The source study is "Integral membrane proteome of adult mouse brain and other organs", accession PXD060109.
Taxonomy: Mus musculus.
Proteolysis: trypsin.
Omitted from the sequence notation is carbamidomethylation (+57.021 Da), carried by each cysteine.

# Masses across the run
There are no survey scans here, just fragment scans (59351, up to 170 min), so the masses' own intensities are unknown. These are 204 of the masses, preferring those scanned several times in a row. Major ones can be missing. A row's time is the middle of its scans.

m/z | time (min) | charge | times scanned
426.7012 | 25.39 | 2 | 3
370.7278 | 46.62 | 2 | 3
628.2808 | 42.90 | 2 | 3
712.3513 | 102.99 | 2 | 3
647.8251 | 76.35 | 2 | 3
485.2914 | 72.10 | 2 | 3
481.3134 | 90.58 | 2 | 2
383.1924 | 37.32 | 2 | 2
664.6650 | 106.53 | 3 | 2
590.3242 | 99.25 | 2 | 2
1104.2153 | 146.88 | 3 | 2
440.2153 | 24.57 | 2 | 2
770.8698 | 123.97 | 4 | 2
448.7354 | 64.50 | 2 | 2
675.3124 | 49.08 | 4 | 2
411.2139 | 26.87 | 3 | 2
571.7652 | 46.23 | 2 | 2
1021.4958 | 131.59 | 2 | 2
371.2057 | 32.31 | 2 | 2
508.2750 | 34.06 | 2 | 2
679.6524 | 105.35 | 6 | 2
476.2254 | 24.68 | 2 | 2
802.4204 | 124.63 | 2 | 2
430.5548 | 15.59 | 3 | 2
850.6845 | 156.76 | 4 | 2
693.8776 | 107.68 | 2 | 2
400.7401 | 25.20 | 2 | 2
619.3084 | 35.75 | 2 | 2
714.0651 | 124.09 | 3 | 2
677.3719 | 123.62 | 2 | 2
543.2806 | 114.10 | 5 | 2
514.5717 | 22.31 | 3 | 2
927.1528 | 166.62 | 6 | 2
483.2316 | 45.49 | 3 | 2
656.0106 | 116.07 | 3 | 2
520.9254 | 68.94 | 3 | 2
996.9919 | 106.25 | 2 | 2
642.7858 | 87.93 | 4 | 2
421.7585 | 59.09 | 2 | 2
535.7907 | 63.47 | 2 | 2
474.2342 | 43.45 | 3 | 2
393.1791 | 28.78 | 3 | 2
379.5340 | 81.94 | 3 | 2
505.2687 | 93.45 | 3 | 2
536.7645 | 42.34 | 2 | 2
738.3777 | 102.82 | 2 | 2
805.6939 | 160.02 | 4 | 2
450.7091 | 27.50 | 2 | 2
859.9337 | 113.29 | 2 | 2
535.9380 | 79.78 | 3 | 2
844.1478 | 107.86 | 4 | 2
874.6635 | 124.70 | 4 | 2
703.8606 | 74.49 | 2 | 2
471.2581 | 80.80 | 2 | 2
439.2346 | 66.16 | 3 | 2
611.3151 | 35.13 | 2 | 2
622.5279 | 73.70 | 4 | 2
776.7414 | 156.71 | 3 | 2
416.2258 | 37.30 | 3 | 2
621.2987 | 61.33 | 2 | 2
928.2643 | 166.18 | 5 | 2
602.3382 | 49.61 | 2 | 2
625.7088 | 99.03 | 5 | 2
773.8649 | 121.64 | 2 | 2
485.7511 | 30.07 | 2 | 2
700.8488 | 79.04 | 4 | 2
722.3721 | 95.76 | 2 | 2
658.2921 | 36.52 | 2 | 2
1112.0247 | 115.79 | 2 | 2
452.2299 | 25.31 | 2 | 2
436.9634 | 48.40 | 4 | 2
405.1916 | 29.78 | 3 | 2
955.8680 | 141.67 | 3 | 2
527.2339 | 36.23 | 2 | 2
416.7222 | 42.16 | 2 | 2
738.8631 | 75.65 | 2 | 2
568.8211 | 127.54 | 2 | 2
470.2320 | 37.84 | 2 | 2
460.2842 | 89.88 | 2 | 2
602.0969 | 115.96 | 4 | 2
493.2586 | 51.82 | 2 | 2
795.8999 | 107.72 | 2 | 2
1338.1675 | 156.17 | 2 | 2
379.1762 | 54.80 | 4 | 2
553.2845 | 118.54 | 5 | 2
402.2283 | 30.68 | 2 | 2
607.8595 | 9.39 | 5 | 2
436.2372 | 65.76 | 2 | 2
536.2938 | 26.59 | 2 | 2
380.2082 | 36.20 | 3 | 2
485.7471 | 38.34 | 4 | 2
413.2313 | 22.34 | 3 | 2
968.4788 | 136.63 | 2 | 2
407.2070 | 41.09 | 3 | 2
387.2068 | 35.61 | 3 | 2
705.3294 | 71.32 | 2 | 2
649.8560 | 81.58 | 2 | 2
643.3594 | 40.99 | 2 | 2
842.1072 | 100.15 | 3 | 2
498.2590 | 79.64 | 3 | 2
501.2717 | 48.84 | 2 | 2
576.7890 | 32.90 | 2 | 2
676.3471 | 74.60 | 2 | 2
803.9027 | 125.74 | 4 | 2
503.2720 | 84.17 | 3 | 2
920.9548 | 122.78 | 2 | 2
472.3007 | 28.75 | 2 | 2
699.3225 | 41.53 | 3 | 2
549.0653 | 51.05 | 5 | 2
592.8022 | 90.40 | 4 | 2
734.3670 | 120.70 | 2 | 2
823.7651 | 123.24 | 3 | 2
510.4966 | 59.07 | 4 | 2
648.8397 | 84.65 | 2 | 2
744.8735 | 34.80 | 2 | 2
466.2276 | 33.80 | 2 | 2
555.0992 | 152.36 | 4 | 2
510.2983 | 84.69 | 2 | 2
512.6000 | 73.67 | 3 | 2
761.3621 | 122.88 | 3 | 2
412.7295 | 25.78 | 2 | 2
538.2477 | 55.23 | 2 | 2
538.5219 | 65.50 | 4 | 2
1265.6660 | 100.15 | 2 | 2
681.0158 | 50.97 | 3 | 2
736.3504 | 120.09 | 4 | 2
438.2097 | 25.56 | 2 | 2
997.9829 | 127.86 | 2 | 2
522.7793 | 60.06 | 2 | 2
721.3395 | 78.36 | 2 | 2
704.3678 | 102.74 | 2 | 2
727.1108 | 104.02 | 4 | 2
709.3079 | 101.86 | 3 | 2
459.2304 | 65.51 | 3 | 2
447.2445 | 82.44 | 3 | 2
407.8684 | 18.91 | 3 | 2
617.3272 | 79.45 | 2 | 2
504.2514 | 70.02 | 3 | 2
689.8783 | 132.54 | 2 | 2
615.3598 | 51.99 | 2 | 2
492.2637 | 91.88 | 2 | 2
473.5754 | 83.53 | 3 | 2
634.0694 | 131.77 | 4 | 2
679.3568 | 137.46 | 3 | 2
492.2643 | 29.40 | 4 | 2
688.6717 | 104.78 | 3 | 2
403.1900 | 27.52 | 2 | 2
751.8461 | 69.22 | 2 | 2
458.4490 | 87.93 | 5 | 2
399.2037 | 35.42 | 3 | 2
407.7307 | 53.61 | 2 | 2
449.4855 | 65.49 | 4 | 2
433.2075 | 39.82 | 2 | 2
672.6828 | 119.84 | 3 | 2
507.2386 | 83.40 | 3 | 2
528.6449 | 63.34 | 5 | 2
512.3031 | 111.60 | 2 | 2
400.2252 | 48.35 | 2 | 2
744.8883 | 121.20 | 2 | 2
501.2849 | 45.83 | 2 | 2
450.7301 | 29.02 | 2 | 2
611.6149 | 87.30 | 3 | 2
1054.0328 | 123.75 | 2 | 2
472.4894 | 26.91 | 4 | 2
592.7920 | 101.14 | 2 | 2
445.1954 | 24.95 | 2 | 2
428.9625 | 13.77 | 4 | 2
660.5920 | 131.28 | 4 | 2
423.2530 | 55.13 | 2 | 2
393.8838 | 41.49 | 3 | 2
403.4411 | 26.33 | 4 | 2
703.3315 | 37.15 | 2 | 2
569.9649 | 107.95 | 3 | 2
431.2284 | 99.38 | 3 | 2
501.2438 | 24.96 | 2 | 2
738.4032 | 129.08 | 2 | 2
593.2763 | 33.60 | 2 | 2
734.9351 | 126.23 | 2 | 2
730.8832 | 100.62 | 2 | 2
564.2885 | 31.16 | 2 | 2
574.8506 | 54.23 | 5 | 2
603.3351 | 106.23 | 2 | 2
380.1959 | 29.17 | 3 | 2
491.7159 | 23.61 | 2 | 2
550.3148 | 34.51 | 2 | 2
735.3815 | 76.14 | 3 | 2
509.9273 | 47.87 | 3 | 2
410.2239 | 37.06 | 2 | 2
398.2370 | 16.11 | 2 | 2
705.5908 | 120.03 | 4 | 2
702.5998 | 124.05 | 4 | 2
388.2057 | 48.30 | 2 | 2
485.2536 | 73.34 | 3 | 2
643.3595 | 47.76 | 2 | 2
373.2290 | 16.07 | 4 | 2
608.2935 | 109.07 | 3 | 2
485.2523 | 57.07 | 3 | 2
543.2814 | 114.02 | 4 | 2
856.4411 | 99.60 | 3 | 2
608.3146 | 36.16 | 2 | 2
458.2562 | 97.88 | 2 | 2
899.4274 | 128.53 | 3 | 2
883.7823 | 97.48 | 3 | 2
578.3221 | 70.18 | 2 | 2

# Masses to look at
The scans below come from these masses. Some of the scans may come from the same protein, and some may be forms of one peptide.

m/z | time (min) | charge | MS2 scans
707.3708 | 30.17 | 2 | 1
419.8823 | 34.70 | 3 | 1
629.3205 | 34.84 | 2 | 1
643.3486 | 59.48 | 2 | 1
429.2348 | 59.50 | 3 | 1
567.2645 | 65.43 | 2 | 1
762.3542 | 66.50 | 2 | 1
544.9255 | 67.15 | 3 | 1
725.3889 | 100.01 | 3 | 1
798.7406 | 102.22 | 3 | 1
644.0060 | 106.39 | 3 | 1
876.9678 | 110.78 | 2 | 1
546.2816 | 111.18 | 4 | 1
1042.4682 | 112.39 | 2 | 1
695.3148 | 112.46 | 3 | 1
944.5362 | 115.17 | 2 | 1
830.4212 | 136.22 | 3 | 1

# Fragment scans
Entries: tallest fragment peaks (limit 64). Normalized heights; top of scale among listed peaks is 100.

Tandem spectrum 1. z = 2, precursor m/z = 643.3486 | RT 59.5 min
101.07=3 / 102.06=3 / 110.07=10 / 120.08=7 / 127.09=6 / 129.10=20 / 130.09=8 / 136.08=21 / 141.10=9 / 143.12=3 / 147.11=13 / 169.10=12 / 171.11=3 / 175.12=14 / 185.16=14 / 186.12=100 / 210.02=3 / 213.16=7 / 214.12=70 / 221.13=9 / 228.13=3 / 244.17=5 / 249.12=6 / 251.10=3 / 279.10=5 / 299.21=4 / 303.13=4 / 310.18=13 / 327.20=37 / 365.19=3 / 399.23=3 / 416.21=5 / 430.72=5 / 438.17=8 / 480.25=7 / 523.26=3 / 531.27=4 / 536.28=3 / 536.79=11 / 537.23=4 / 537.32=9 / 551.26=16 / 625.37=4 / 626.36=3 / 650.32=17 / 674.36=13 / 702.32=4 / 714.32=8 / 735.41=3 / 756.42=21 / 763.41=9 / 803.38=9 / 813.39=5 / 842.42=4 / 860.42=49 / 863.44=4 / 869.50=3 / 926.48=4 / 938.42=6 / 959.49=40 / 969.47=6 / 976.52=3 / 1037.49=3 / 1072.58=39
Rank 1: NVLVGEHNIYK - confident
From: Tyrosine-protein kinase FRK (Frk, Q922K9)
Peak assignments:
101.07=3 [?] / 102.06=3 [Imm-E] / 110.07=10 [Imm-H] / 120.08=7 [?] / 127.09=6 [?] / 129.10=20 [y1-18] / 130.09=8 [y1-17] / 136.08=21 [Imm-Y] / 141.10=9 [?] / 143.12=3 [?] / 147.11=13 [y1] / 169.10=12 [?] / 171.11=3 [?] / 175.12=14 [?] / 185.16=14 [internal VL-28] / 186.12=100 [a2] / 210.02=3 [?] / 213.16=7 [internal VL] / 214.12=70 [b2] / 221.13=9 [?] / 228.13=3 [internal NI] / 244.17=5 [?] / 249.12=6 [?] / 251.10=3 [?] / 279.10=5 [?] / 299.21=4 [a3] / 303.13=4 [?] / 310.18=13 [y2] / 327.20=37 [b3] / 365.19=3 [internal HNI] / 399.23=3 [?] / 416.21=5 [?] / 430.72=5 [y7^2] / 438.17=8 [internal GEHN] / 480.25=7 [y8^2] / 523.26=3 [?] / 531.27=4 [?] / 536.28=3 [?] / 536.79=11 [y9^2] / 537.23=4 [?] / 537.32=9 [?] / 551.26=16 [?] / 625.37=4 [?] / 626.36=3 [?] / 650.32=17 [?] / 674.36=13 [y5] / 702.32=4 [?] / 714.32=8 [?] / 735.41=3 [?] / 756.42=21 [?] / 763.41=9 [?] / 803.38=9 [?] / 813.39=5 [?] / 842.42=4 [y7-18] / 860.42=49 [y7] / 863.44=4 [b8] / 869.50=3 [?] / 926.48=4 [?] / 938.42=6 [?] / 959.49=40 [y8] / 969.47=6 [?] / 976.52=3 [b9] / 1037.49=3 [?] / 1072.58=39 [y9]

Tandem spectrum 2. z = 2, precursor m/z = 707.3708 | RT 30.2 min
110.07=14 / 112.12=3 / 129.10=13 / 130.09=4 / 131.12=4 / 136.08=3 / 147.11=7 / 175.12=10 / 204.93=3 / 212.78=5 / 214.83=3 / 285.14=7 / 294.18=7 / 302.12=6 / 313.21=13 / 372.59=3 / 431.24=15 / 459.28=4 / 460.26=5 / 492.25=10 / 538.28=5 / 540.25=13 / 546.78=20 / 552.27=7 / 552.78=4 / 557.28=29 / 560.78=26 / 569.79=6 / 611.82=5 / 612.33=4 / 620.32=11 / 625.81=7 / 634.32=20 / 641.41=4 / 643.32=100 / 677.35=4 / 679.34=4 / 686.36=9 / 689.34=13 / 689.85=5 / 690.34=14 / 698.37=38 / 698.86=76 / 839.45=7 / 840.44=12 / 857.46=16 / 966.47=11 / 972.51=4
Rank 1: RREDQGLQHFK - confident
From: Hexokinase HKDC1 (Hkdc1, Q91W97)
Peak assignments:
110.07=14 [Imm-H] / 112.12=3 [?] / 129.10=13 [y1-18] / 130.09=4 [y1-17] / 131.12=4 [?] / 136.08=3 [?] / 147.11=7 [y1] / 175.12=10 [?] / 204.93=3 [?] / 212.78=5 [?] / 214.83=3 [?] / 285.14=7 [internal HF] / 294.18=7 [y2] / 302.12=6 [?] / 313.21=13 [b2] / 372.59=3 [?] / 431.24=15 [y3] / 459.28=4 [?] / 460.26=5 [?] / 492.25=10 [b8^2] / 538.28=5 [?] / 540.25=13 [b4-17] / 546.78=20 [?] / 552.27=7 [b9-17^2] / 552.78=4 [?] / 557.28=29 [b4] / 560.78=26 [b9^2] / 569.79=6 [?] / 611.82=5 [?] / 612.33=4 [?] / 620.32=11 [y10-18^2] / 625.81=7 [b10-17^2] / 634.32=20 [b10^2] / 641.41=4 [?] / 643.32=100 [?] / 677.35=4 [?] / 679.34=4 [?] / 686.36=9 [?] / 689.34=13 [?] / 689.85=5 [?] / 690.34=14 [?] / 698.37=38 [p-18^2] / 698.86=76 [p-17^2] / 839.45=7 [?] / 840.44=12 [y7-17] / 857.46=16 [y7] / 966.47=11 [b8-17] / 972.51=4 [?]

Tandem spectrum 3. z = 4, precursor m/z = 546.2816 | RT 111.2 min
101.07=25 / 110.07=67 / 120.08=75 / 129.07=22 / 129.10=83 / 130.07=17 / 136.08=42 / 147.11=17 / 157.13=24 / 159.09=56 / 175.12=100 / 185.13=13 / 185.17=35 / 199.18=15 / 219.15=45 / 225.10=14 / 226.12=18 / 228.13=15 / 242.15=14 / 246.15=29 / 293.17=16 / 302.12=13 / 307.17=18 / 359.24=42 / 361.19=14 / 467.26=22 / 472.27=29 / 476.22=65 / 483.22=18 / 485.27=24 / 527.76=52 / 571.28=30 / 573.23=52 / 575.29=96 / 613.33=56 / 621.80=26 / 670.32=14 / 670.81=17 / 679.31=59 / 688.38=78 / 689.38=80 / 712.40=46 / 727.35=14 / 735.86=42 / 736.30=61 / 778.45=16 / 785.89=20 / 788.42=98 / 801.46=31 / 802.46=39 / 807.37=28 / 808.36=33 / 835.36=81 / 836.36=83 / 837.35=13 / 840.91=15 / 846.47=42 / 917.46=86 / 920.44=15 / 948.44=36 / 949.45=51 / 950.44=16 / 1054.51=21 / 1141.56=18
Rank 1: AGDKLQVLDTSHEGWWLAR - confident
From: Tyrosine-protein kinase FRK (Frk, Q922K9)
Peak assignments:
101.07=25 [a2] / 110.07=67 [Imm-H] / 120.08=75 [?] / 129.07=22 [b2] / 129.10=83 [?] / 130.07=17 [?] / 136.08=42 [?] / 147.11=17 [?] / 157.13=24 [internal LA-28] / 159.09=56 [Imm-W] / 175.12=100 [y1] / 185.13=13 [internal LA] / 185.17=35 [?] / 199.18=15 [?] / 219.15=45 [?] / 225.10=14 [internal SH] / 226.12=18 [?] / 228.13=15 [internal QV] / 242.15=14 [internal LQ] / 246.15=29 [y2] / 293.17=16 [?] / 302.12=13 [?] / 307.17=18 [b6^2] / 359.24=42 [y3] / 361.19=14 [?] / 467.26=22 [b5-18] / 472.27=29 [?] / 476.22=65 [?] / 483.22=18 [?] / 485.27=24 [b5] / 527.76=52 [y8^2] / 571.28=30 [y9^2] / 573.23=52 [?] / 575.29=96 [?] / 613.33=56 [b6] / 621.80=26 [y10^2] / 670.32=14 [y11-18^2] / 670.81=17 [y11-17^2] / 679.31=59 [y11^2] / 688.38=78 [?] / 689.38=80 [?] / 712.40=46 [b7] / 727.35=14 [y12-17^2] / 735.86=42 [y12^2] / 736.30=61 [?] / 778.45=16 [?] / 785.89=20 [?] / 788.42=98 [y6] / 801.46=31 [?] / 802.46=39 [?] / 807.37=28 [?] / 808.36=33 [?] / 835.36=81 [?] / 836.36=83 [?] / 837.35=13 [?] / 840.91=15 [y14-17^2] / 846.47=42 [?] / 917.46=86 [y7] / 920.44=15 [?] / 948.44=36 [?] / 949.45=51 [?] / 950.44=16 [?] / 1054.51=21 [y8] / 1141.56=18 [y9]

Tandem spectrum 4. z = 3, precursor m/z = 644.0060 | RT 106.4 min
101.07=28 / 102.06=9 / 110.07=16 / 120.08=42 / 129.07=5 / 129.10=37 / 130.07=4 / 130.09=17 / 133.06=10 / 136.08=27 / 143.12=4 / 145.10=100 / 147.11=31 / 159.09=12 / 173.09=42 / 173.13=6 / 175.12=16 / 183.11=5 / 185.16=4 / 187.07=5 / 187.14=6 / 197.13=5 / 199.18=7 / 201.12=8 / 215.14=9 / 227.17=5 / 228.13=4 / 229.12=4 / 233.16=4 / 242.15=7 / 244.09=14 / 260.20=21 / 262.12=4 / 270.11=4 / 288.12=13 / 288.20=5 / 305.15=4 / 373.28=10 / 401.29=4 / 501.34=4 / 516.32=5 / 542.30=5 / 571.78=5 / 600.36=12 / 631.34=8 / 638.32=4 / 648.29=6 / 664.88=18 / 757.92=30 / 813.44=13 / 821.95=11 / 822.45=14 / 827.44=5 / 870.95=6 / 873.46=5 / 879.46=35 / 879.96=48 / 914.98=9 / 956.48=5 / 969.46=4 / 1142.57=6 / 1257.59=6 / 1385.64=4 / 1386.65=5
Rank 1: TADQWEIDRNSIQLLK - confident
From: Tyrosine-protein kinase FRK (Frk, Q922K9)
Peak assignments:
101.07=28 [Imm-Q] / 102.06=9 [Imm-E] / 110.07=16 [?] / 120.08=42 [?] / 129.07=5 [?] / 129.10=37 [y1-18] / 130.07=4 [?] / 130.09=17 [y1-17] / 133.06=10 [?] / 136.08=27 [?] / 143.12=4 [?] / 145.10=100 [a2] / 147.11=31 [y1] / 159.09=12 [Imm-W] / 173.09=42 [b2] / 173.13=6 [internal SI-28] / 175.12=16 [?] / 183.11=5 [internal SI-18] / 185.16=4 [?] / 187.07=5 [internal AD] / 187.14=6 [y3^2] / 197.13=5 [?] / 199.18=7 [internal LL-28] / 201.12=8 [internal SI] / 215.14=9 [?] / 227.17=5 [internal LL] / 228.13=4 [?] / 229.12=4 [internal ID] / 233.16=4 [?] / 242.15=7 [internal IQ] / 244.09=14 [internal DQ] / 260.20=21 [y2] / 262.12=4 [?] / 270.11=4 [b3-18] / 288.12=13 [b3] / 288.20=5 [?] / 305.15=4 [?] / 373.28=10 [y3] / 401.29=4 [?] / 501.34=4 [y4] / 516.32=5 [?] / 542.30=5 [?] / 571.78=5 [?] / 600.36=12 [y10^2] / 631.34=8 [?] / 638.32=4 [p-17^3] / 648.29=6 [?] / 664.88=18 [y11^2] / 757.92=30 [y12^2] / 813.44=13 [y13-17^2] / 821.95=11 [y13^2] / 822.45=14 [y13^2 M+1] / 827.44=5 [?] / 870.95=6 [y14-17^2] / 873.46=5 [?] / 879.46=35 [y14^2] / 879.96=48 [y14^2 M+1] / 914.98=9 [y15^2] / 956.48=5 [?] / 969.46=4 [?] / 1142.57=6 [?] / 1257.59=6 [?] / 1385.64=4 [?] / 1386.65=5 [?]

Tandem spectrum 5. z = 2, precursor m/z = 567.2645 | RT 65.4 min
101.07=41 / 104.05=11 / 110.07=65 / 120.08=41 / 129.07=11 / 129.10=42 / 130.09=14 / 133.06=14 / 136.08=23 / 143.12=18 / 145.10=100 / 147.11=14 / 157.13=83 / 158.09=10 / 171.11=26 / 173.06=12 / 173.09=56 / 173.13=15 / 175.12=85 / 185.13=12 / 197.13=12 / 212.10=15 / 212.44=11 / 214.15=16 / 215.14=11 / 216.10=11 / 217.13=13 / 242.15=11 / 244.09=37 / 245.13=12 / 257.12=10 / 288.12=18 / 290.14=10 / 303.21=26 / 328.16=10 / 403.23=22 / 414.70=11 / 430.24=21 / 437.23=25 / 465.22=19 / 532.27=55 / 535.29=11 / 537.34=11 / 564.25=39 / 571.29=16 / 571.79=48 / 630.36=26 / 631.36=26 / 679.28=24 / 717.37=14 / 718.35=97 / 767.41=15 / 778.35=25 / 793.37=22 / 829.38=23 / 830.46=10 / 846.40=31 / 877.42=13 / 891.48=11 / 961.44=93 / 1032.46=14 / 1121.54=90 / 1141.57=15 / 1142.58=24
Rank 1: TADQWEIDR - confident
From: Tyrosine-protein kinase FRK (Frk, Q922K9)
Peak assignments:
101.07=41 [Imm-Q] / 104.05=11 [?] / 110.07=65 [?] / 120.08=41 [?] / 129.07=11 [?] / 129.10=42 [?] / 130.09=14 [?] / 133.06=14 [?] / 136.08=23 [?] / 143.12=18 [?] / 145.10=100 [a2] / 147.11=14 [?] / 157.13=83 [?] / 158.09=10 [y1-17] / 171.11=26 [?] / 173.06=12 [?] / 173.09=56 [b2] / 173.13=15 [?] / 175.12=85 [y1] / 185.13=12 [?] / 197.13=12 [?] / 212.10=15 [?] / 212.44=11 [?] / 214.15=16 [?] / 215.14=11 [?] / 216.10=11 [?] / 217.13=13 [?] / 242.15=11 [?] / 244.09=37 [?] / 245.13=12 [?] / 257.12=10 [?] / 288.12=18 [b3] / 290.14=10 [y2] / 303.21=26 [?] / 328.16=10 [?] / 403.23=22 [y3] / 414.70=11 [y6-18^2] / 430.24=21 [?] / 437.23=25 [?] / 465.22=19 [?] / 532.27=55 [y4] / 535.29=11 [?] / 537.34=11 [?] / 564.25=39 [?] / 571.29=16 [?] / 571.79=48 [?] / 630.36=26 [?] / 631.36=26 [?] / 679.28=24 [?] / 717.37=14 [?] / 718.35=97 [y5] / 767.41=15 [?] / 778.35=25 [?] / 793.37=22 [?] / 829.38=23 [y6-17] / 830.46=10 [?] / 846.40=31 [y6] / 877.42=13 [?] / 891.48=11 [?] / 961.44=93 [y7] / 1032.46=14 [y8] / 1121.54=90 [?] / 1141.57=15 [?] / 1142.58=24 [?]

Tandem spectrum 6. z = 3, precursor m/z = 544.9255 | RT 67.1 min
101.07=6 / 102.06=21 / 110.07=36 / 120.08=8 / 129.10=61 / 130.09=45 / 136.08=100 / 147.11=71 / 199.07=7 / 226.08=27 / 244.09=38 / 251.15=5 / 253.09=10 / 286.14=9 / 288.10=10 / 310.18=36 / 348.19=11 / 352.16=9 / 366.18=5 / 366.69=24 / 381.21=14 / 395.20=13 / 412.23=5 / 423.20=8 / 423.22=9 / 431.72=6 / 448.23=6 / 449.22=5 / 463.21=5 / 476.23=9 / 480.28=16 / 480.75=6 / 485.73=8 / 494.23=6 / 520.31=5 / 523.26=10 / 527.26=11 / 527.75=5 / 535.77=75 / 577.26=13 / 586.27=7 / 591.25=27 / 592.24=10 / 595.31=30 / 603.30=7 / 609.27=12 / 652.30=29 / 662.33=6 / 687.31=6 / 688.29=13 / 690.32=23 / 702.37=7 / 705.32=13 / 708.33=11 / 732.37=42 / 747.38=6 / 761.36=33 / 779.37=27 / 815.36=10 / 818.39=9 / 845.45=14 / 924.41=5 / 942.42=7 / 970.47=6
Rank 1: HGSLQEYLQNDGGSK - confident
From: Tyrosine-protein kinase FRK (Frk, Q922K9)
Peak assignments:
101.07=6 [Imm-Q] / 102.06=21 [Imm-E] / 110.07=36 [Imm-H] / 120.08=8 [?] / 129.10=61 [y1-18] / 130.09=45 [y1-17] / 136.08=100 [Imm-Y] / 147.11=71 [y1] / 199.07=7 [?] / 226.08=27 [?] / 244.09=38 [?] / 251.15=5 [?] / 253.09=10 [?] / 286.14=9 [?] / 288.10=10 [?] / 310.18=36 [?] / 348.19=11 [y4] / 352.16=9 [?] / 366.18=5 [?] / 366.69=24 [?] / 381.21=14 [?] / 395.20=13 [b4] / 412.23=5 [?] / 423.20=8 [?] / 423.22=9 [?] / 431.72=6 [?] / 448.23=6 [?] / 449.22=5 [?] / 463.21=5 [y5] / 476.23=9 [?] / 480.28=16 [?] / 480.75=6 [?] / 485.73=8 [?] / 494.23=6 [?] / 520.31=5 [?] / 523.26=10 [b5] / 527.26=11 [?] / 527.75=5 [?] / 535.77=75 [?] / 577.26=13 [y6] / 586.27=7 [?] / 591.25=27 [?] / 592.24=10 [?] / 595.31=30 [?] / 603.30=7 [?] / 609.27=12 [?] / 652.30=29 [b6] / 662.33=6 [?] / 687.31=6 [y7-18] / 688.29=13 [y7-17] / 690.32=23 [?] / 702.37=7 [?] / 705.32=13 [y7] / 708.33=11 [?] / 732.37=42 [?] / 747.38=6 [?] / 761.36=33 [?] / 779.37=27 [?] / 815.36=10 [b7] / 818.39=9 [y8] / 845.45=14 [?] / 924.41=5 [?] / 942.42=7 [?] / 970.47=6 [?]

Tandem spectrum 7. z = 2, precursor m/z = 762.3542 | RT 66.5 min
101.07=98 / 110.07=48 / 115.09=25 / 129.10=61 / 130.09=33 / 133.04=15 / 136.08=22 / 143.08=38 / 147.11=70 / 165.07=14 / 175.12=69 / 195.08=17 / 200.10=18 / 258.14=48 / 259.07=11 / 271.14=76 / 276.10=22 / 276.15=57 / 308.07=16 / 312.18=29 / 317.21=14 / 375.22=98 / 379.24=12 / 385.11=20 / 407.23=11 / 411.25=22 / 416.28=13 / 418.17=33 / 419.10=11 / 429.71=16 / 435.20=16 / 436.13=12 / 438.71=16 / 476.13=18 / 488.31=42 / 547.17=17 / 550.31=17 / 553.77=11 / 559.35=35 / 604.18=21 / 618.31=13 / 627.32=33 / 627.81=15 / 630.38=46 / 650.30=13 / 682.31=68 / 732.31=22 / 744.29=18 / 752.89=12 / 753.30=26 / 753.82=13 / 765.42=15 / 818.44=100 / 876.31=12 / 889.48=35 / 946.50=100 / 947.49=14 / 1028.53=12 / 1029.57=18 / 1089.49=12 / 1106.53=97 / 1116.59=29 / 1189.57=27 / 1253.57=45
Rank 1: AAQM(+15.99)CGAGMAAIVEK - confident
From: Hexokinase HKDC1 (Hkdc1, Q91W97)
Peak assignments:
101.07=98 [Imm-Q] / 110.07=48 [?] / 115.09=25 [a2] / 129.10=61 [y1-18] / 130.09=33 [y1-17] / 133.04=15 [Imm-C(cam)] / 136.08=22 [?] / 143.08=38 [b2] / 147.11=70 [y1] / 165.07=14 [?] / 175.12=69 [?] / 195.08=17 [?] / 200.10=18 [internal AQ] / 258.14=48 [y2-18] / 259.07=11 [?] / 271.14=76 [b3] / 276.10=22 [internal QM(+15.99)] / 276.15=57 [y2] / 308.07=16 [?] / 312.18=29 [?] / 317.21=14 [?] / 375.22=98 [y3] / 379.24=12 [?] / 385.11=20 [?] / 407.23=11 [?] / 411.25=22 [?] / 416.28=13 [?] / 418.17=33 [b4] / 419.10=11 [?] / 429.71=16 [?] / 435.20=16 [?] / 436.13=12 [internal QM(+15.99)C] / 438.71=16 [?] / 476.13=18 [?] / 488.31=42 [y4] / 547.17=17 [?] / 550.31=17 [?] / 553.77=11 [y11^2] / 559.35=35 [y5] / 604.18=21 [?] / 618.31=13 [?] / 627.32=33 [?] / 627.81=15 [?] / 630.38=46 [y6] / 650.30=13 [?] / 682.31=68 [y13-18^2] / 732.31=22 [?] / 744.29=18 [?] / 752.89=12 [?] / 753.30=26 [?] / 753.82=13 [?] / 765.42=15 [?] / 818.44=100 [y8] / 876.31=12 [b9-18] / 889.48=35 [y9] / 946.50=100 [y10] / 947.49=14 [?] / 1028.53=12 [?] / 1029.57=18 [?] / 1089.49=12 [?] / 1106.53=97 [y11] / 1116.59=29 [?] / 1189.57=27 [y12-64] / 1253.57=45 [y12]

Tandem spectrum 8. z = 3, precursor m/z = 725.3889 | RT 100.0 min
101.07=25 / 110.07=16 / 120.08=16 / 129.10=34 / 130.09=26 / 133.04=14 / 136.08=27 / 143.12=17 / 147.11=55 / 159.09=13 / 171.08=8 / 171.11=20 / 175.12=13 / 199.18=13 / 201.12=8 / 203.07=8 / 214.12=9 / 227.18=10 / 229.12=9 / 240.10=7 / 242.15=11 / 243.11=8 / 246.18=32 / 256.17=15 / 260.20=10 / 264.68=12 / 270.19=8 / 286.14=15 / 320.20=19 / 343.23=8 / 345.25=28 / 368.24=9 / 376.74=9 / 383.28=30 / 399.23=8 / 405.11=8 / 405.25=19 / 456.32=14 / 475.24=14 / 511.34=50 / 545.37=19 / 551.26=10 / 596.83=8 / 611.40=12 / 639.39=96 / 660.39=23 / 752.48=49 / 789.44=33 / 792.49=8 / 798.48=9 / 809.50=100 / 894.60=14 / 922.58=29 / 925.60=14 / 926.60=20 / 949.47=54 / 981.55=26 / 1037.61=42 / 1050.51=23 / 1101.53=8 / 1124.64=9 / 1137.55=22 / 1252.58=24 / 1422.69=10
Rank 1: RILQQLGLDSTCEDSIVVK - confident
From: Hexokinase HKDC1 (Hkdc1, Q91W97)
Peak assignments:
101.07=25 [Imm-Q] / 110.07=16 [?] / 120.08=16 [?] / 129.10=34 [y1-18] / 130.09=26 [y1-17] / 133.04=14 [Imm-C(cam)] / 136.08=27 [?] / 143.12=17 [internal LG-28] / 147.11=55 [y1] / 159.09=13 [?] / 171.08=8 [?] / 171.11=20 [internal LG] / 175.12=13 [?] / 199.18=13 [internal IL-28] / 201.12=8 [internal SI] / 203.07=8 [internal DS] / 214.12=9 [?] / 227.18=10 [internal IL] / 229.12=9 [internal LD] / 240.10=7 [?] / 242.15=11 [internal LQ] / 243.11=8 [?] / 246.18=32 [y2] / 256.17=15 [b4^2] / 260.20=10 [?] / 264.68=12 [?] / 270.19=8 [b2] / 286.14=15 [internal GLD] / 320.20=19 [b5^2] / 343.23=8 [?] / 345.25=28 [y3] / 368.24=9 [?] / 376.74=9 [b6^2] / 383.28=30 [b3] / 399.23=8 [?] / 405.11=8 [internal CED] / 405.25=19 [b7^2] / 456.32=14 [?] / 475.24=14 [y8^2] / 511.34=50 [b4] / 545.37=19 [y5] / 551.26=10 [?] / 596.83=8 [?] / 611.40=12 [a5] / 639.39=96 [b5] / 660.39=23 [y6] / 752.48=49 [b6] / 789.44=33 [y7] / 792.49=8 [?] / 798.48=9 [?] / 809.50=100 [b7] / 894.60=14 [?] / 922.58=29 [b8] / 925.60=14 [?] / 926.60=20 [?] / 949.47=54 [y8] / 981.55=26 [?] / 1037.61=42 [b9] / 1050.51=23 [y9] / 1101.53=8 [?] / 1124.64=9 [b10] / 1137.55=22 [y10] / 1252.58=24 [y11] / 1422.69=10 [y13]

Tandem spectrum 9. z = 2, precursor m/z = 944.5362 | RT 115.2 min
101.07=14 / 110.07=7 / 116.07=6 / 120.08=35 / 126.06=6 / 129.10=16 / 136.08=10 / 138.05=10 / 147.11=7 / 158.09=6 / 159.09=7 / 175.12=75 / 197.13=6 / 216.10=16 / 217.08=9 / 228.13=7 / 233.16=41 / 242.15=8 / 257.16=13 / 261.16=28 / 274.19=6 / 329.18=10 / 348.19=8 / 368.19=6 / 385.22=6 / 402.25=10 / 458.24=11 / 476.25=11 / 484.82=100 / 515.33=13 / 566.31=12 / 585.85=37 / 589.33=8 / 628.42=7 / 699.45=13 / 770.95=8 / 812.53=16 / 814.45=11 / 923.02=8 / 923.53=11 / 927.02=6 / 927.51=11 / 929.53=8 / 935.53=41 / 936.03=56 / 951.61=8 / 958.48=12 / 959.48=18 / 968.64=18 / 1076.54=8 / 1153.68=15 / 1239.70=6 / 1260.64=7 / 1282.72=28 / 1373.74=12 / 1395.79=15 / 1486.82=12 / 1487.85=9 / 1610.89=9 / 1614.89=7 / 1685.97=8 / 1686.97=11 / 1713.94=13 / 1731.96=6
Rank 1: FLSQIESDRLALLQVR - confident
From: Hexokinase HKDC1 (Hkdc1, Q91W97) (or a close relative)
Peak assignments:
101.07=14 [Imm-Q] / 110.07=7 [?] / 116.07=6 [?] / 120.08=35 [Imm-F] / 126.06=6 [?] / 129.10=16 [?] / 136.08=10 [?] / 138.05=10 [?] / 147.11=7 [?] / 158.09=6 [y1-17] / 159.09=7 [?] / 175.12=75 [y1] / 197.13=6 [?] / 216.10=16 [internal SQ] / 217.08=9 [internal ES] / 228.13=7 [internal QV] / 233.16=41 [a2] / 242.15=8 [internal QI] / 257.16=13 [y2-17] / 261.16=28 [b2] / 274.19=6 [y2] / 329.18=10 [internal LSQ] / 348.19=8 [b3] / 368.19=6 [?] / 385.22=6 [y3-17] / 402.25=10 [y3] / 458.24=11 [b4-18] / 476.25=11 [b4] / 484.82=100 [y8^2] / 515.33=13 [y4] / 566.31=12 [?] / 585.85=37 [y10^2] / 589.33=8 [b5] / 628.42=7 [y5] / 699.45=13 [y6] / 770.95=8 [y13^2] / 812.53=16 [y7] / 814.45=11 [y14^2] / 923.02=8 [?] / 923.53=11 [?] / 927.02=6 [?] / 927.51=11 [?] / 929.53=8 [?] / 935.53=41 [p-18^2] / 936.03=56 [p-17^2] / 951.61=8 [y8-17] / 958.48=12 [?] / 959.48=18 [?] / 968.64=18 [y8] / 1076.54=8 [b9] / 1153.68=15 [y10-17] / 1239.70=6 [?] / 1260.64=7 [b11] / 1282.72=28 [y11-17] / 1373.74=12 [b12] / 1395.79=15 [y12-17] / 1486.82=12 [b13] / 1487.85=9 [?] / 1610.89=9 [y14-17] / 1614.89=7 [b14] / 1685.97=8 [a15] / 1686.97=11 [a15 M+1] / 1713.94=13 [b15] / 1731.96=6 [?]

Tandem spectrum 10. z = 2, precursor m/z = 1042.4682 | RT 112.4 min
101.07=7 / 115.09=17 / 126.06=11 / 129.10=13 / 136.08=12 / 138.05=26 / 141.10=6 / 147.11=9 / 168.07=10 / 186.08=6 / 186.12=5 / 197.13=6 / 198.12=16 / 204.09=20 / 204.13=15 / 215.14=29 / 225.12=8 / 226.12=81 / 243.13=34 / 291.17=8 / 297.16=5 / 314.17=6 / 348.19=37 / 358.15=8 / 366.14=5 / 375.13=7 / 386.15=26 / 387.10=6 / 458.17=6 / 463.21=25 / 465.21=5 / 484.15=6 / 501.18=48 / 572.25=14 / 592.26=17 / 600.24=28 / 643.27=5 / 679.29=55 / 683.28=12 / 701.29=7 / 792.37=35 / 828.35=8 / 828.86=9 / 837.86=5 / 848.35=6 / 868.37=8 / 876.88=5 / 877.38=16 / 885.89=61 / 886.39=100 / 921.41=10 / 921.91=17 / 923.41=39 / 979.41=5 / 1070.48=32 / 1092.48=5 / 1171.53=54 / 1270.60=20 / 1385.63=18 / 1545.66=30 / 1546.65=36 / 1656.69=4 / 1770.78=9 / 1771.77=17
Rank 1: ELAPQCDVTFMLSEDGSGK - confident
From: Hexokinase HKDC1 (Hkdc1, Q91W97)
Peak assignments:
101.07=7 [Imm-Q] / 115.09=17 [?] / 126.06=11 [?] / 129.10=13 [y1-18] / 136.08=12 [?] / 138.05=26 [?] / 141.10=6 [?] / 147.11=9 [y1] / 168.07=10 [?] / 186.08=6 [?] / 186.12=5 [y2-18] / 197.13=6 [?] / 198.12=16 [internal PQ-28] / 204.09=20 [?] / 204.13=15 [y2] / 215.14=29 [a2] / 225.12=8 [b2-18] / 226.12=81 [internal PQ] / 243.13=34 [b2] / 291.17=8 [y3] / 297.16=5 [internal APQ] / 314.17=6 [b3] / 348.19=37 [y4] / 358.15=8 [?] / 366.14=5 [?] / 375.13=7 [internal CDV] / 386.15=26 [internal PQC] / 387.10=6 [?] / 458.17=6 [?] / 463.21=25 [y5] / 465.21=5 [?] / 484.15=6 [?] / 501.18=48 [internal PQCD] / 572.25=14 [?] / 592.26=17 [y6] / 600.24=28 [internal PQCDV] / 643.27=5 [?] / 679.29=55 [y7] / 683.28=12 [?] / 701.29=7 [internal PQCDVT] / 792.37=35 [y8] / 828.35=8 [y15-18^2] / 828.86=9 [y15-18^2 M+1] / 837.86=5 [?] / 848.35=6 [?] / 868.37=8 [?] / 876.88=5 [y16-18^2] / 877.38=16 [y16-17^2] / 885.89=61 [y16^2] / 886.39=100 [y16^2 M+1] / 921.41=10 [y17^2] / 921.91=17 [y17^2 M+1] / 923.41=39 [y9] / 979.41=5 [?] / 1070.48=32 [y10] / 1092.48=5 [?] / 1171.53=54 [y11] / 1270.60=20 [y12] / 1385.63=18 [y13] / 1545.66=30 [y14] / 1546.65=36 [y14 M+1] / 1656.69=4 [y15-17] / 1770.78=9 [y16] / 1771.77=17 [y16 M+1]

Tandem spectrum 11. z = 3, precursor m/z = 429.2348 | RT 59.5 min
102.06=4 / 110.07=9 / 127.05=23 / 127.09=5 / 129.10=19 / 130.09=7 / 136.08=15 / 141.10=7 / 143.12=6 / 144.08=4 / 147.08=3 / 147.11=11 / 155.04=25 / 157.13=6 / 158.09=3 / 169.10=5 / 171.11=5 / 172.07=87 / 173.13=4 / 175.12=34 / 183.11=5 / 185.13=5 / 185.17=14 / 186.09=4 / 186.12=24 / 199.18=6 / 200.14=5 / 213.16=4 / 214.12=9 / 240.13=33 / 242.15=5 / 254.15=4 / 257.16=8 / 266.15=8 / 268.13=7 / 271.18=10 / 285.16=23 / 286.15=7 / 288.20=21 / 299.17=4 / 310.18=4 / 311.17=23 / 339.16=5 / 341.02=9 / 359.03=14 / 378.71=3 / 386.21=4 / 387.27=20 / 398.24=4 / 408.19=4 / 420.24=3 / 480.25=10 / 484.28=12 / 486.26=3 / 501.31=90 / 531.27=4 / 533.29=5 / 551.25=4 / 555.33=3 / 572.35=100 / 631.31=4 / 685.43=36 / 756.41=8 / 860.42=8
Same neutral mass as scan 1, in a different charge state and at about the same time. Shared peaks include scan 1's b2, y1, y2, y7 and y8^2.
Rank 1: NVLVGEHNIYK - probable
From: Tyrosine-protein kinase FRK (Frk, Q922K9)
Peak assignments:
102.06=4 [Imm-E] / 110.07=9 [Imm-H] / 127.05=23 [?] / 127.09=5 [?] / 129.10=19 [y1-18] / 130.09=7 [y1-17] / 136.08=15 [Imm-Y] / 141.10=7 [?] / 143.12=6 [?] / 144.08=4 [?] / 147.08=3 [y2-17^2] / 147.11=11 [y1] / 155.04=25 [?] / 157.13=6 [?] / 158.09=3 [?] / 169.10=5 [?] / 171.11=5 [?] / 172.07=87 [?] / 173.13=4 [?] / 175.12=34 [?] / 183.11=5 [?] / 185.13=5 [?] / 185.17=14 [?] / 186.09=4 [?] / 186.12=24 [a2] / 199.18=6 [?] / 200.14=5 [?] / 213.16=4 [?] / 214.12=9 [b2] / 240.13=33 [?] / 242.15=5 [?] / 254.15=4 [?] / 257.16=8 [?] / 266.15=8 [?] / 268.13=7 [?] / 271.18=10 [?] / 285.16=23 [?] / 286.15=7 [?] / 288.20=21 [?] / 299.17=4 [?] / 310.18=4 [y2] / 311.17=23 [?] / 339.16=5 [?] / 341.02=9 [?] / 359.03=14 [?] / 378.71=3 [?] / 386.21=4 [?] / 387.27=20 [?] / 398.24=4 [?] / 408.19=4 [?] / 420.24=3 [?] / 480.25=10 [y8^2] / 484.28=12 [?] / 486.26=3 [?] / 501.31=90 [?] / 531.27=4 [?] / 533.29=5 [?] / 551.25=4 [?] / 555.33=3 [?] / 572.35=100 [?] / 631.31=4 [?] / 685.43=36 [?] / 756.41=8 [?] / 860.42=8 [y7]
Likely interfering peptide: GNLANVIR (2+), giving b2 at 172.07, y1 at 175.12, b3 at 285.16, y2 at 288.20, y3 at 387.27, y4 at 501.31, y5 at 572.35, y6 at 685.43

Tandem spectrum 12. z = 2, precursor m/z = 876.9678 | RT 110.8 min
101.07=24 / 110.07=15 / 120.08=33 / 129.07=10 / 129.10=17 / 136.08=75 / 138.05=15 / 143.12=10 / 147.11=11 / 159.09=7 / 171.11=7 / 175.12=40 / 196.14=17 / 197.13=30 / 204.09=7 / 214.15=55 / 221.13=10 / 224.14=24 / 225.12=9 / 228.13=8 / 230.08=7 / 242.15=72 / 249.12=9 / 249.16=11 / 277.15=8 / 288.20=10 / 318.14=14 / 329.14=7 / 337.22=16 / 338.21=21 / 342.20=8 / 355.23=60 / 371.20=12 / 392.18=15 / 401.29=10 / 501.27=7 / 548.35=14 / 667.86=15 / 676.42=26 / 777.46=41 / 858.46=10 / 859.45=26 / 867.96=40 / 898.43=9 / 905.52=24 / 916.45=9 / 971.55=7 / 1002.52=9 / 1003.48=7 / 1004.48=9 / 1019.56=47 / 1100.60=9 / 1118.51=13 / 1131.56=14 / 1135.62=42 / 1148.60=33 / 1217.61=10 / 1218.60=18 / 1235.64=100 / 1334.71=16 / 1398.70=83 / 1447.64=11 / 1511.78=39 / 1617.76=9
Rank 1: QLLYSENQTGAFLIR - confident
From: Tyrosine-protein kinase FRK (Frk, Q922K9)
Peak assignments:
101.07=24 [a1] / 110.07=15 [?] / 120.08=33 [Imm-F] / 129.07=10 [internal GA] / 129.10=17 [?] / 136.08=75 [Imm-Y] / 138.05=15 [?] / 143.12=10 [?] / 147.11=11 [?] / 159.09=7 [?] / 171.11=7 [?] / 175.12=40 [y1] / 196.14=17 [?] / 197.13=30 [?] / 204.09=7 [?] / 214.15=55 [a2] / 221.13=10 [?] / 224.14=24 [b2-18] / 225.12=9 [b2-17] / 228.13=8 [?] / 230.08=7 [?] / 242.15=72 [b2] / 249.12=9 [?] / 249.16=11 [internal LY-28] / 277.15=8 [internal LY] / 288.20=10 [y2] / 318.14=14 [?] / 329.14=7 [?] / 337.22=16 [b3-18] / 338.21=21 [b3-17] / 342.20=8 [?] / 355.23=60 [b3] / 371.20=12 [?] / 392.18=15 [?] / 401.29=10 [y3] / 501.27=7 [b4-17] / 548.35=14 [y4] / 667.86=15 [?] / 676.42=26 [y6] / 777.46=41 [y7] / 858.46=10 [?] / 859.45=26 [?] / 867.96=40 [p-18^2] / 898.43=9 [?] / 905.52=24 [y8] / 916.45=9 [?] / 971.55=7 [?] / 1002.52=9 [?] / 1003.48=7 [?] / 1004.48=9 [?] / 1019.56=47 [y9] / 1100.60=9 [?] / 1118.51=13 [?] / 1131.56=14 [?] / 1135.62=42 [?] / 1148.60=33 [y10] / 1217.61=10 [?] / 1218.60=18 [y11-17] / 1235.64=100 [y11] / 1334.71=16 [?] / 1398.70=83 [y12] / 1447.64=11 [?] / 1511.78=39 [y13] / 1617.76=9 [?]

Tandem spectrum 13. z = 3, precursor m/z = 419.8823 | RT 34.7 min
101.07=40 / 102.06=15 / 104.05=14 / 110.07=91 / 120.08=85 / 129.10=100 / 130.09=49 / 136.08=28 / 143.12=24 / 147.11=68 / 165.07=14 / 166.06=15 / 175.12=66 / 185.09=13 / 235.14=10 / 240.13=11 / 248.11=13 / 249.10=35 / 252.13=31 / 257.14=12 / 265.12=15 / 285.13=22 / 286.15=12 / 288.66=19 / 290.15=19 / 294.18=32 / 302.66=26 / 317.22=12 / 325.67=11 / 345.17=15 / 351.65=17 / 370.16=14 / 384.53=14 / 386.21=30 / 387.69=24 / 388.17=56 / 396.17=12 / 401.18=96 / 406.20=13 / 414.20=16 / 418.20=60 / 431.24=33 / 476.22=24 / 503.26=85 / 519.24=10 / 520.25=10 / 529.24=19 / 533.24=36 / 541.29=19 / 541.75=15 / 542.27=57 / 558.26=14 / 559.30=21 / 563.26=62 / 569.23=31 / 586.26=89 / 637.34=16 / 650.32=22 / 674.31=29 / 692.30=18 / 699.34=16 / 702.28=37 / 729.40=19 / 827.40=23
Against scan 2, the neutral mass is about 156.10 Da lighter. The peaks in common include scan 2's y1, y2 and y3. Shifted by that mass, divided by the ion's charge: that scan's b4 to 401.18 (b3 here), b8^2 to 414.20 (b7^2 here).
Rank 1: REDQGLQHFK - confident
From: Hexokinase HKDC1 (Hkdc1, Q91W97)
Peak assignments:
101.07=40 [Imm-Q] / 102.06=15 [Imm-E] / 104.05=14 [?] / 110.07=91 [Imm-H] / 120.08=85 [Imm-F] / 129.10=100 [y1-18] / 130.09=49 [y1-17] / 136.08=28 [?] / 143.12=24 [?] / 147.11=68 [y1] / 165.07=14 [?] / 166.06=15 [?] / 175.12=66 [?] / 185.09=13 [?] / 235.14=10 [?] / 240.13=11 [?] / 248.11=13 [?] / 249.10=35 [?] / 252.13=31 [?] / 257.14=12 [?] / 265.12=15 [b4^2] / 285.13=22 [?] / 286.15=12 [b2] / 288.66=19 [?] / 290.15=19 [?] / 294.18=32 [y2] / 302.66=26 [?] / 317.22=12 [?] / 325.67=11 [?] / 345.17=15 [?] / 351.65=17 [?] / 370.16=14 [?] / 384.53=14 [?] / 386.21=30 [?] / 387.69=24 [?] / 388.17=56 [?] / 396.17=12 [?] / 401.18=96 [b3] / 406.20=13 [?] / 414.20=16 [b7^2] / 418.20=60 [?] / 431.24=33 [y3] / 476.22=24 [?] / 503.26=85 [?] / 519.24=10 [?] / 520.25=10 [?] / 529.24=19 [b4] / 533.24=36 [?] / 541.29=19 [?] / 541.75=15 [?] / 542.27=57 [y4-17] / 558.26=14 [a5] / 559.30=21 [y4] / 563.26=62 [?] / 569.23=31 [b5-17] / 586.26=89 [b5] / 637.34=16 [?] / 650.32=22 [?] / 674.31=29 [?] / 692.30=18 [?] / 699.34=16 [b6] / 702.28=37 [?] / 729.40=19 [y6] / 827.40=23 [b7]

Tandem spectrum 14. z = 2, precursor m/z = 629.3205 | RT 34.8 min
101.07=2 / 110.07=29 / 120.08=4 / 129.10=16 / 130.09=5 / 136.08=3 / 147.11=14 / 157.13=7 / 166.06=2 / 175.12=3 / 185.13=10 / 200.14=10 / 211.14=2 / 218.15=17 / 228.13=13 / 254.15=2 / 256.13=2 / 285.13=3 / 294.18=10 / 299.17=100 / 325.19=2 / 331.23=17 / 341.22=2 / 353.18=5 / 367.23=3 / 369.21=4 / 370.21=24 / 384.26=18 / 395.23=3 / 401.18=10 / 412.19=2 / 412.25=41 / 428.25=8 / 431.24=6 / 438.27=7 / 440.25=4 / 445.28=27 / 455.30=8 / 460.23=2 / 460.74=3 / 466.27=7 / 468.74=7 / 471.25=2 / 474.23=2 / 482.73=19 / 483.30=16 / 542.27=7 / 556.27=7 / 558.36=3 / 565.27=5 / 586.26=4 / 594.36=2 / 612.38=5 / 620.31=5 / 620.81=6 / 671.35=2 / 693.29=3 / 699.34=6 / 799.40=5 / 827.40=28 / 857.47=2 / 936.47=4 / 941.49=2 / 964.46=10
Same neutral mass as scan 13, in a different charge state and at about the same time. Recurring here: that scan's b3, b5, b6, b7, y1, y2 and y3.
Rank 1: REDQGLQHFK - confident
From: Hexokinase HKDC1 (Hkdc1, Q91W97)
Peak assignments:
101.07=2 [Imm-Q] / 110.07=29 [Imm-H] / 120.08=4 [Imm-F] / 129.10=16 [y1-18] / 130.09=5 [y1-17] / 136.08=3 [?] / 147.11=14 [y1] / 157.13=7 [?] / 166.06=2 [?] / 175.12=3 [?] / 185.13=10 [?] / 200.14=10 [?] / 211.14=2 [?] / 218.15=17 [?] / 228.13=13 [?] / 254.15=2 [?] / 256.13=2 [?] / 285.13=3 [?] / 294.18=10 [y2] / 299.17=100 [internal QGL] / 325.19=2 [?] / 331.23=17 [?] / 341.22=2 [?] / 353.18=5 [?] / 367.23=3 [?] / 369.21=4 [?] / 370.21=24 [?] / 384.26=18 [?] / 395.23=3 [?] / 401.18=10 [b3] / 412.19=2 [?] / 412.25=41 [?] / 428.25=8 [?] / 431.24=6 [y3] / 438.27=7 [?] / 440.25=4 [?] / 445.28=27 [?] / 455.30=8 [?] / 460.23=2 [?] / 460.74=3 [?] / 466.27=7 [?] / 468.74=7 [?] / 471.25=2 [?] / 474.23=2 [?] / 482.73=19 [b8^2] / 483.30=16 [?] / 542.27=7 [y4-17] / 556.27=7 [b9^2] / 558.36=3 [?] / 565.27=5 [?] / 586.26=4 [b5] / 594.36=2 [?] / 612.38=5 [?] / 620.31=5 [p-18^2] / 620.81=6 [p-17^2] / 671.35=2 [a6] / 693.29=3 [?] / 699.34=6 [b6] / 799.40=5 [a7] / 827.40=28 [b7] / 857.47=2 [y7] / 936.47=4 [?] / 941.49=2 [?] / 964.46=10 [b8]

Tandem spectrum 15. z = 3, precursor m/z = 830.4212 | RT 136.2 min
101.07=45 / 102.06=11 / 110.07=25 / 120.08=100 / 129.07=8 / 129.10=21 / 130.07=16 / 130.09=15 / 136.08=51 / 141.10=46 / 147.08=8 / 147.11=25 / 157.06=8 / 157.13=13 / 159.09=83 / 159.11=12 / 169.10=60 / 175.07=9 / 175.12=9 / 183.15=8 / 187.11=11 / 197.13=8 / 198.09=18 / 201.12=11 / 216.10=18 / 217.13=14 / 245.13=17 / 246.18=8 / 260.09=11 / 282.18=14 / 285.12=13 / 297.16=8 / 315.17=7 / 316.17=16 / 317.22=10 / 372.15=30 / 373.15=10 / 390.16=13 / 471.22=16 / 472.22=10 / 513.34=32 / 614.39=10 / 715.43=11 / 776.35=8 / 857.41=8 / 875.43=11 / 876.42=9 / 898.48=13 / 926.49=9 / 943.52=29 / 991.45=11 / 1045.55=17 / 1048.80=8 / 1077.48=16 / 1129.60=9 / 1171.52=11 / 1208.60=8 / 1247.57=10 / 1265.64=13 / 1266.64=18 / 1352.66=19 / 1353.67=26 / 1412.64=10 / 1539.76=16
Rank 1: LGSGQFGEVWEGLWNNTTPVAVK - confident
From: Tyrosine-protein kinase FRK (Frk, Q922K9)
Peak assignments:
101.07=45 [Imm-Q] / 102.06=11 [Imm-E] / 110.07=25 [?] / 120.08=100 [Imm-F] / 129.07=8 [?] / 129.10=21 [y1-18] / 130.07=16 [?] / 130.09=15 [y1-17] / 136.08=51 [?] / 141.10=46 [?] / 147.08=8 [?] / 147.11=25 [y1] / 157.06=8 [?] / 157.13=13 [?] / 159.09=83 [Imm-W] / 159.11=12 [y3^2] / 169.10=60 [?] / 175.07=9 [?] / 175.12=9 [?] / 183.15=8 [?] / 187.11=11 [?] / 197.13=8 [?] / 198.09=18 [?] / 201.12=11 [?] / 216.10=18 [?] / 217.13=14 [?] / 245.13=17 [?] / 246.18=8 [y2] / 260.09=11 [?] / 282.18=14 [?] / 285.12=13 [?] / 297.16=8 [b4-18] / 315.17=7 [b4] / 316.17=16 [?] / 317.22=10 [y3] / 372.15=30 [?] / 373.15=10 [?] / 390.16=13 [?] / 471.22=16 [?] / 472.22=10 [internal GEVW] / 513.34=32 [y5] / 614.39=10 [y6] / 715.43=11 [y7] / 776.35=8 [b8] / 857.41=8 [b9-18] / 875.43=11 [b9] / 876.42=9 [?] / 898.48=13 [?] / 926.49=9 [y9-17] / 943.52=29 [y9] / 991.45=11 [?] / 1045.55=17 [?] / 1048.80=8 [?] / 1077.48=16 [?] / 1129.60=9 [y10] / 1171.52=11 [?] / 1208.60=8 [?] / 1247.57=10 [b12] / 1265.64=13 [?] / 1266.64=18 [?] / 1352.66=19 [?] / 1353.67=26 [?] / 1412.64=10 [?] / 1539.76=16 [?]
Likely interfering peptide: SSQSVFPALSGDFFTYADRDDHYWSGYFTSRPFYK (5+), giving b2 at 175.07, b4 at 390.16, y7 at 898.48, y8 at 1045.55, y10 at 1265.64, y11 at 1352.66

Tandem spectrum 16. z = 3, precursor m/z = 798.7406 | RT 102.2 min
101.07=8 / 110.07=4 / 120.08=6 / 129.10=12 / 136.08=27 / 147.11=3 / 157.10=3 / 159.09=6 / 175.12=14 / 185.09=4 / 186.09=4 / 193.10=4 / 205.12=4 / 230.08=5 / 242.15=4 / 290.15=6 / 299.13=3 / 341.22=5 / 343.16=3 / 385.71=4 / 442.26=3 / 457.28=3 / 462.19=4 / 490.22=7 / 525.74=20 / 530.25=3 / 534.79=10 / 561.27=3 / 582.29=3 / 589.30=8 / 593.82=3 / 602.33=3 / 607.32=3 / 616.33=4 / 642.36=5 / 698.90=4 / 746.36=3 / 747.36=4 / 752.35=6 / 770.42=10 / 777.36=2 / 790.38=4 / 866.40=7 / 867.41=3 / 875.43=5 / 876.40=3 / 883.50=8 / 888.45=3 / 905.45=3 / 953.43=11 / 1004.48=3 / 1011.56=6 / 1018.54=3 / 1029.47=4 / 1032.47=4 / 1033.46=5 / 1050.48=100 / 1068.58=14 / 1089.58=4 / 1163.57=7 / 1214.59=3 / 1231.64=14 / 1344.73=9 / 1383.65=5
Rank 1: KGTGLGQQLQGYIPSNYVAEDR - confident
From: Tyrosine-protein kinase FRK (Frk, Q922K9)
Peak assignments:
101.07=8 [Imm-Q] / 110.07=4 [?] / 120.08=6 [?] / 129.10=12 [?] / 136.08=27 [Imm-Y] / 147.11=3 [?] / 157.10=3 [internal PS-28] / 159.09=6 [?] / 175.12=14 [y1] / 185.09=4 [internal PS] / 186.09=4 [internal GQ] / 193.10=4 [?] / 205.12=4 [?] / 230.08=5 [?] / 242.15=4 [internal QL] / 290.15=6 [y2] / 299.13=3 [internal PSN] / 341.22=5 [?] / 343.16=3 [?] / 385.71=4 [b8^2] / 442.26=3 [b9^2] / 457.28=3 [b5] / 462.19=4 [?] / 490.22=7 [y4] / 525.74=20 [y9^2] / 530.25=3 [?] / 534.79=10 [b11^2] / 561.27=3 [internal PSNYV] / 582.29=3 [y10^2] / 589.30=8 [y5] / 593.82=3 [?] / 602.33=3 [?] / 607.32=3 [b12-18^2] / 616.33=4 [b12^2] / 642.36=5 [b7] / 698.90=4 [?] / 746.36=3 [?] / 747.36=4 [?] / 752.35=6 [y6] / 770.42=10 [b8] / 777.36=2 [?] / 790.38=4 [?] / 866.40=7 [y7] / 867.41=3 [?] / 875.43=5 [?] / 876.40=3 [?] / 883.50=8 [b9] / 888.45=3 [?] / 905.45=3 [?] / 953.43=11 [y8] / 1004.48=3 [?] / 1011.56=6 [b10] / 1018.54=3 [?] / 1029.47=4 [?] / 1032.47=4 [y9-18] / 1033.46=5 [y9-17] / 1050.48=100 [y9] / 1068.58=14 [b11] / 1089.58=4 [?] / 1163.57=7 [y10] / 1214.59=3 [?] / 1231.64=14 [b12] / 1344.73=9 [b13] / 1383.65=5 [y12]

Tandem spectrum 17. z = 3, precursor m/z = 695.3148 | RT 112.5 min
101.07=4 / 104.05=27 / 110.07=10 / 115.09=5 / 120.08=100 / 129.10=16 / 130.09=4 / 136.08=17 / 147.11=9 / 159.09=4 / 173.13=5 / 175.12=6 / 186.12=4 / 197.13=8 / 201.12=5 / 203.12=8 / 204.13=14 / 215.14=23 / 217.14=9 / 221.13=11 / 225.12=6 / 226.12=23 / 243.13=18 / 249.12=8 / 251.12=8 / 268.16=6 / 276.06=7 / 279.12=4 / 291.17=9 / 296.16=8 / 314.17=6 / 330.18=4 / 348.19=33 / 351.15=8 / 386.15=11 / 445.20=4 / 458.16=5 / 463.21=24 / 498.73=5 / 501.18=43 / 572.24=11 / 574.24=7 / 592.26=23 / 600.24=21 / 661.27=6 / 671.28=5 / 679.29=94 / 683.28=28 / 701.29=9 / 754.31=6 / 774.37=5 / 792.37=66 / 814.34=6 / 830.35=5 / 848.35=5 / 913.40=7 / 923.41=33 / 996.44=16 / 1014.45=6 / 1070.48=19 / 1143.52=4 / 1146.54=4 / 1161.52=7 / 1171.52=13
Same neutral mass as scan 10, in a different charge state and at about the same time. The peaks in common include that scan's y4, y5, y6, y7, y8, y9, y10 and y11.
Rank 1: ELAPQCDVTFMLSEDGSGK - confident
From: Hexokinase HKDC1 (Hkdc1, Q91W97)
Peak assignments:
101.07=4 [Imm-Q] / 104.05=27 [Imm-M] / 110.07=10 [?] / 115.09=5 [?] / 120.08=100 [Imm-F] / 129.10=16 [y1-18] / 130.09=4 [y1-17] / 136.08=17 [?] / 147.11=9 [y1] / 159.09=4 [?] / 173.13=5 [internal VT-28] / 175.12=6 [?] / 186.12=4 [y2-18] / 197.13=8 [?] / 201.12=5 [internal VT] / 203.12=8 [?] / 204.13=14 [y2] / 215.14=23 [a2] / 217.14=9 [?] / 221.13=11 [internal TF-28] / 225.12=6 [b2-18] / 226.12=23 [internal PQ] / 243.13=18 [b2] / 249.12=8 [internal TF] / 251.12=8 [internal FM-28] / 268.16=6 [?] / 276.06=7 [internal CD] / 279.12=4 [internal FM] / 291.17=9 [y3] / 296.16=8 [b3-18] / 314.17=6 [b3] / 330.18=4 [y4-18] / 348.19=33 [y4] / 351.15=8 [?] / 386.15=11 [internal PQC] / 445.20=4 [y5-18] / 458.16=5 [?] / 463.21=24 [y5] / 498.73=5 [?] / 501.18=43 [internal PQCD] / 572.24=11 [?] / 574.24=7 [y6-18] / 592.26=23 [y6] / 600.24=21 [internal PQCDV] / 661.27=6 [y7-18] / 671.28=5 [?] / 679.29=94 [y7] / 683.28=28 [?] / 701.29=9 [internal PQCDVT] / 754.31=6 [?] / 774.37=5 [y8-18] / 792.37=66 [y8] / 814.34=6 [b7] / 830.35=5 [?] / 848.35=5 [?] / 913.40=7 [b8] / 923.41=33 [y9] / 996.44=16 [b9-18] / 1014.45=6 [b9] / 1070.48=19 [y10] / 1143.52=4 [b10-18] / 1146.54=4 [?] / 1161.52=7 [b10] / 1171.52=13 [y11]

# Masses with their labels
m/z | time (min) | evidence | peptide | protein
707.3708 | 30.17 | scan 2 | RREDQGLQHFK | Hkdc1
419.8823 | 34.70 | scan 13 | REDQGLQHFK | Hkdc1
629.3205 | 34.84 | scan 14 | REDQGLQHFK | Hkdc1
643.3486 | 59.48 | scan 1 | NVLVGEHNIYK | Frk
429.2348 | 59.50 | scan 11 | NVLVGEHNIYK | Frk
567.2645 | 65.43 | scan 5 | TADQWEIDR | Frk
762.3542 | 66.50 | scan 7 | AAQM(+15.99)CGAGMAAIVEK | Hkdc1
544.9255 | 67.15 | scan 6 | HGSLQEYLQNDGGSK | Frk
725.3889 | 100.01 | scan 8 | RILQQLGLDSTCEDSIVVK | Hkdc1
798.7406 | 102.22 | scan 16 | KGTGLGQQLQGYIPSNYVAEDR | Frk
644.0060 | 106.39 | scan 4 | TADQWEIDRNSIQLLK | Frk
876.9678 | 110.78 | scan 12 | QLLYSENQTGAFLIR | Frk
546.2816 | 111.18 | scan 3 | AGDKLQVLDTSHEGWWLAR | Frk
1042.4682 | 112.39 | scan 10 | ELAPQCDVTFMLSEDGSGK | Hkdc1
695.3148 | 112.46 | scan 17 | ELAPQCDVTFMLSEDGSGK | Hkdc1
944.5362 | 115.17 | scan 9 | FLSQIESDRLALLQVR | Hkdc1 (or a close relative)
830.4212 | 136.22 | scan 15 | LGSGQFGEVWEGLWNNTTPVAVK | Frk

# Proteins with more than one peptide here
- Scans 1, 3, 4, 5, 6, 11, 12, 15 and 16: 8 peptides of Tyrosine-protein kinase FRK (Frk, Q922K9). These scans cover residues 72-90, 95-116, 136-150, 230-245, 247-269, 318-332 and 366-376 of its 512 residues.
- Scans 2, 7, 8, 9, 10, 13, 14 and 17: 6 peptides of Hexokinase HKDC1 (Hkdc1, Q91W97). These scans cover residues 783-817, 827-852 and 878-896 of its 915 residues. 1 of the peptides could also come from a close relative.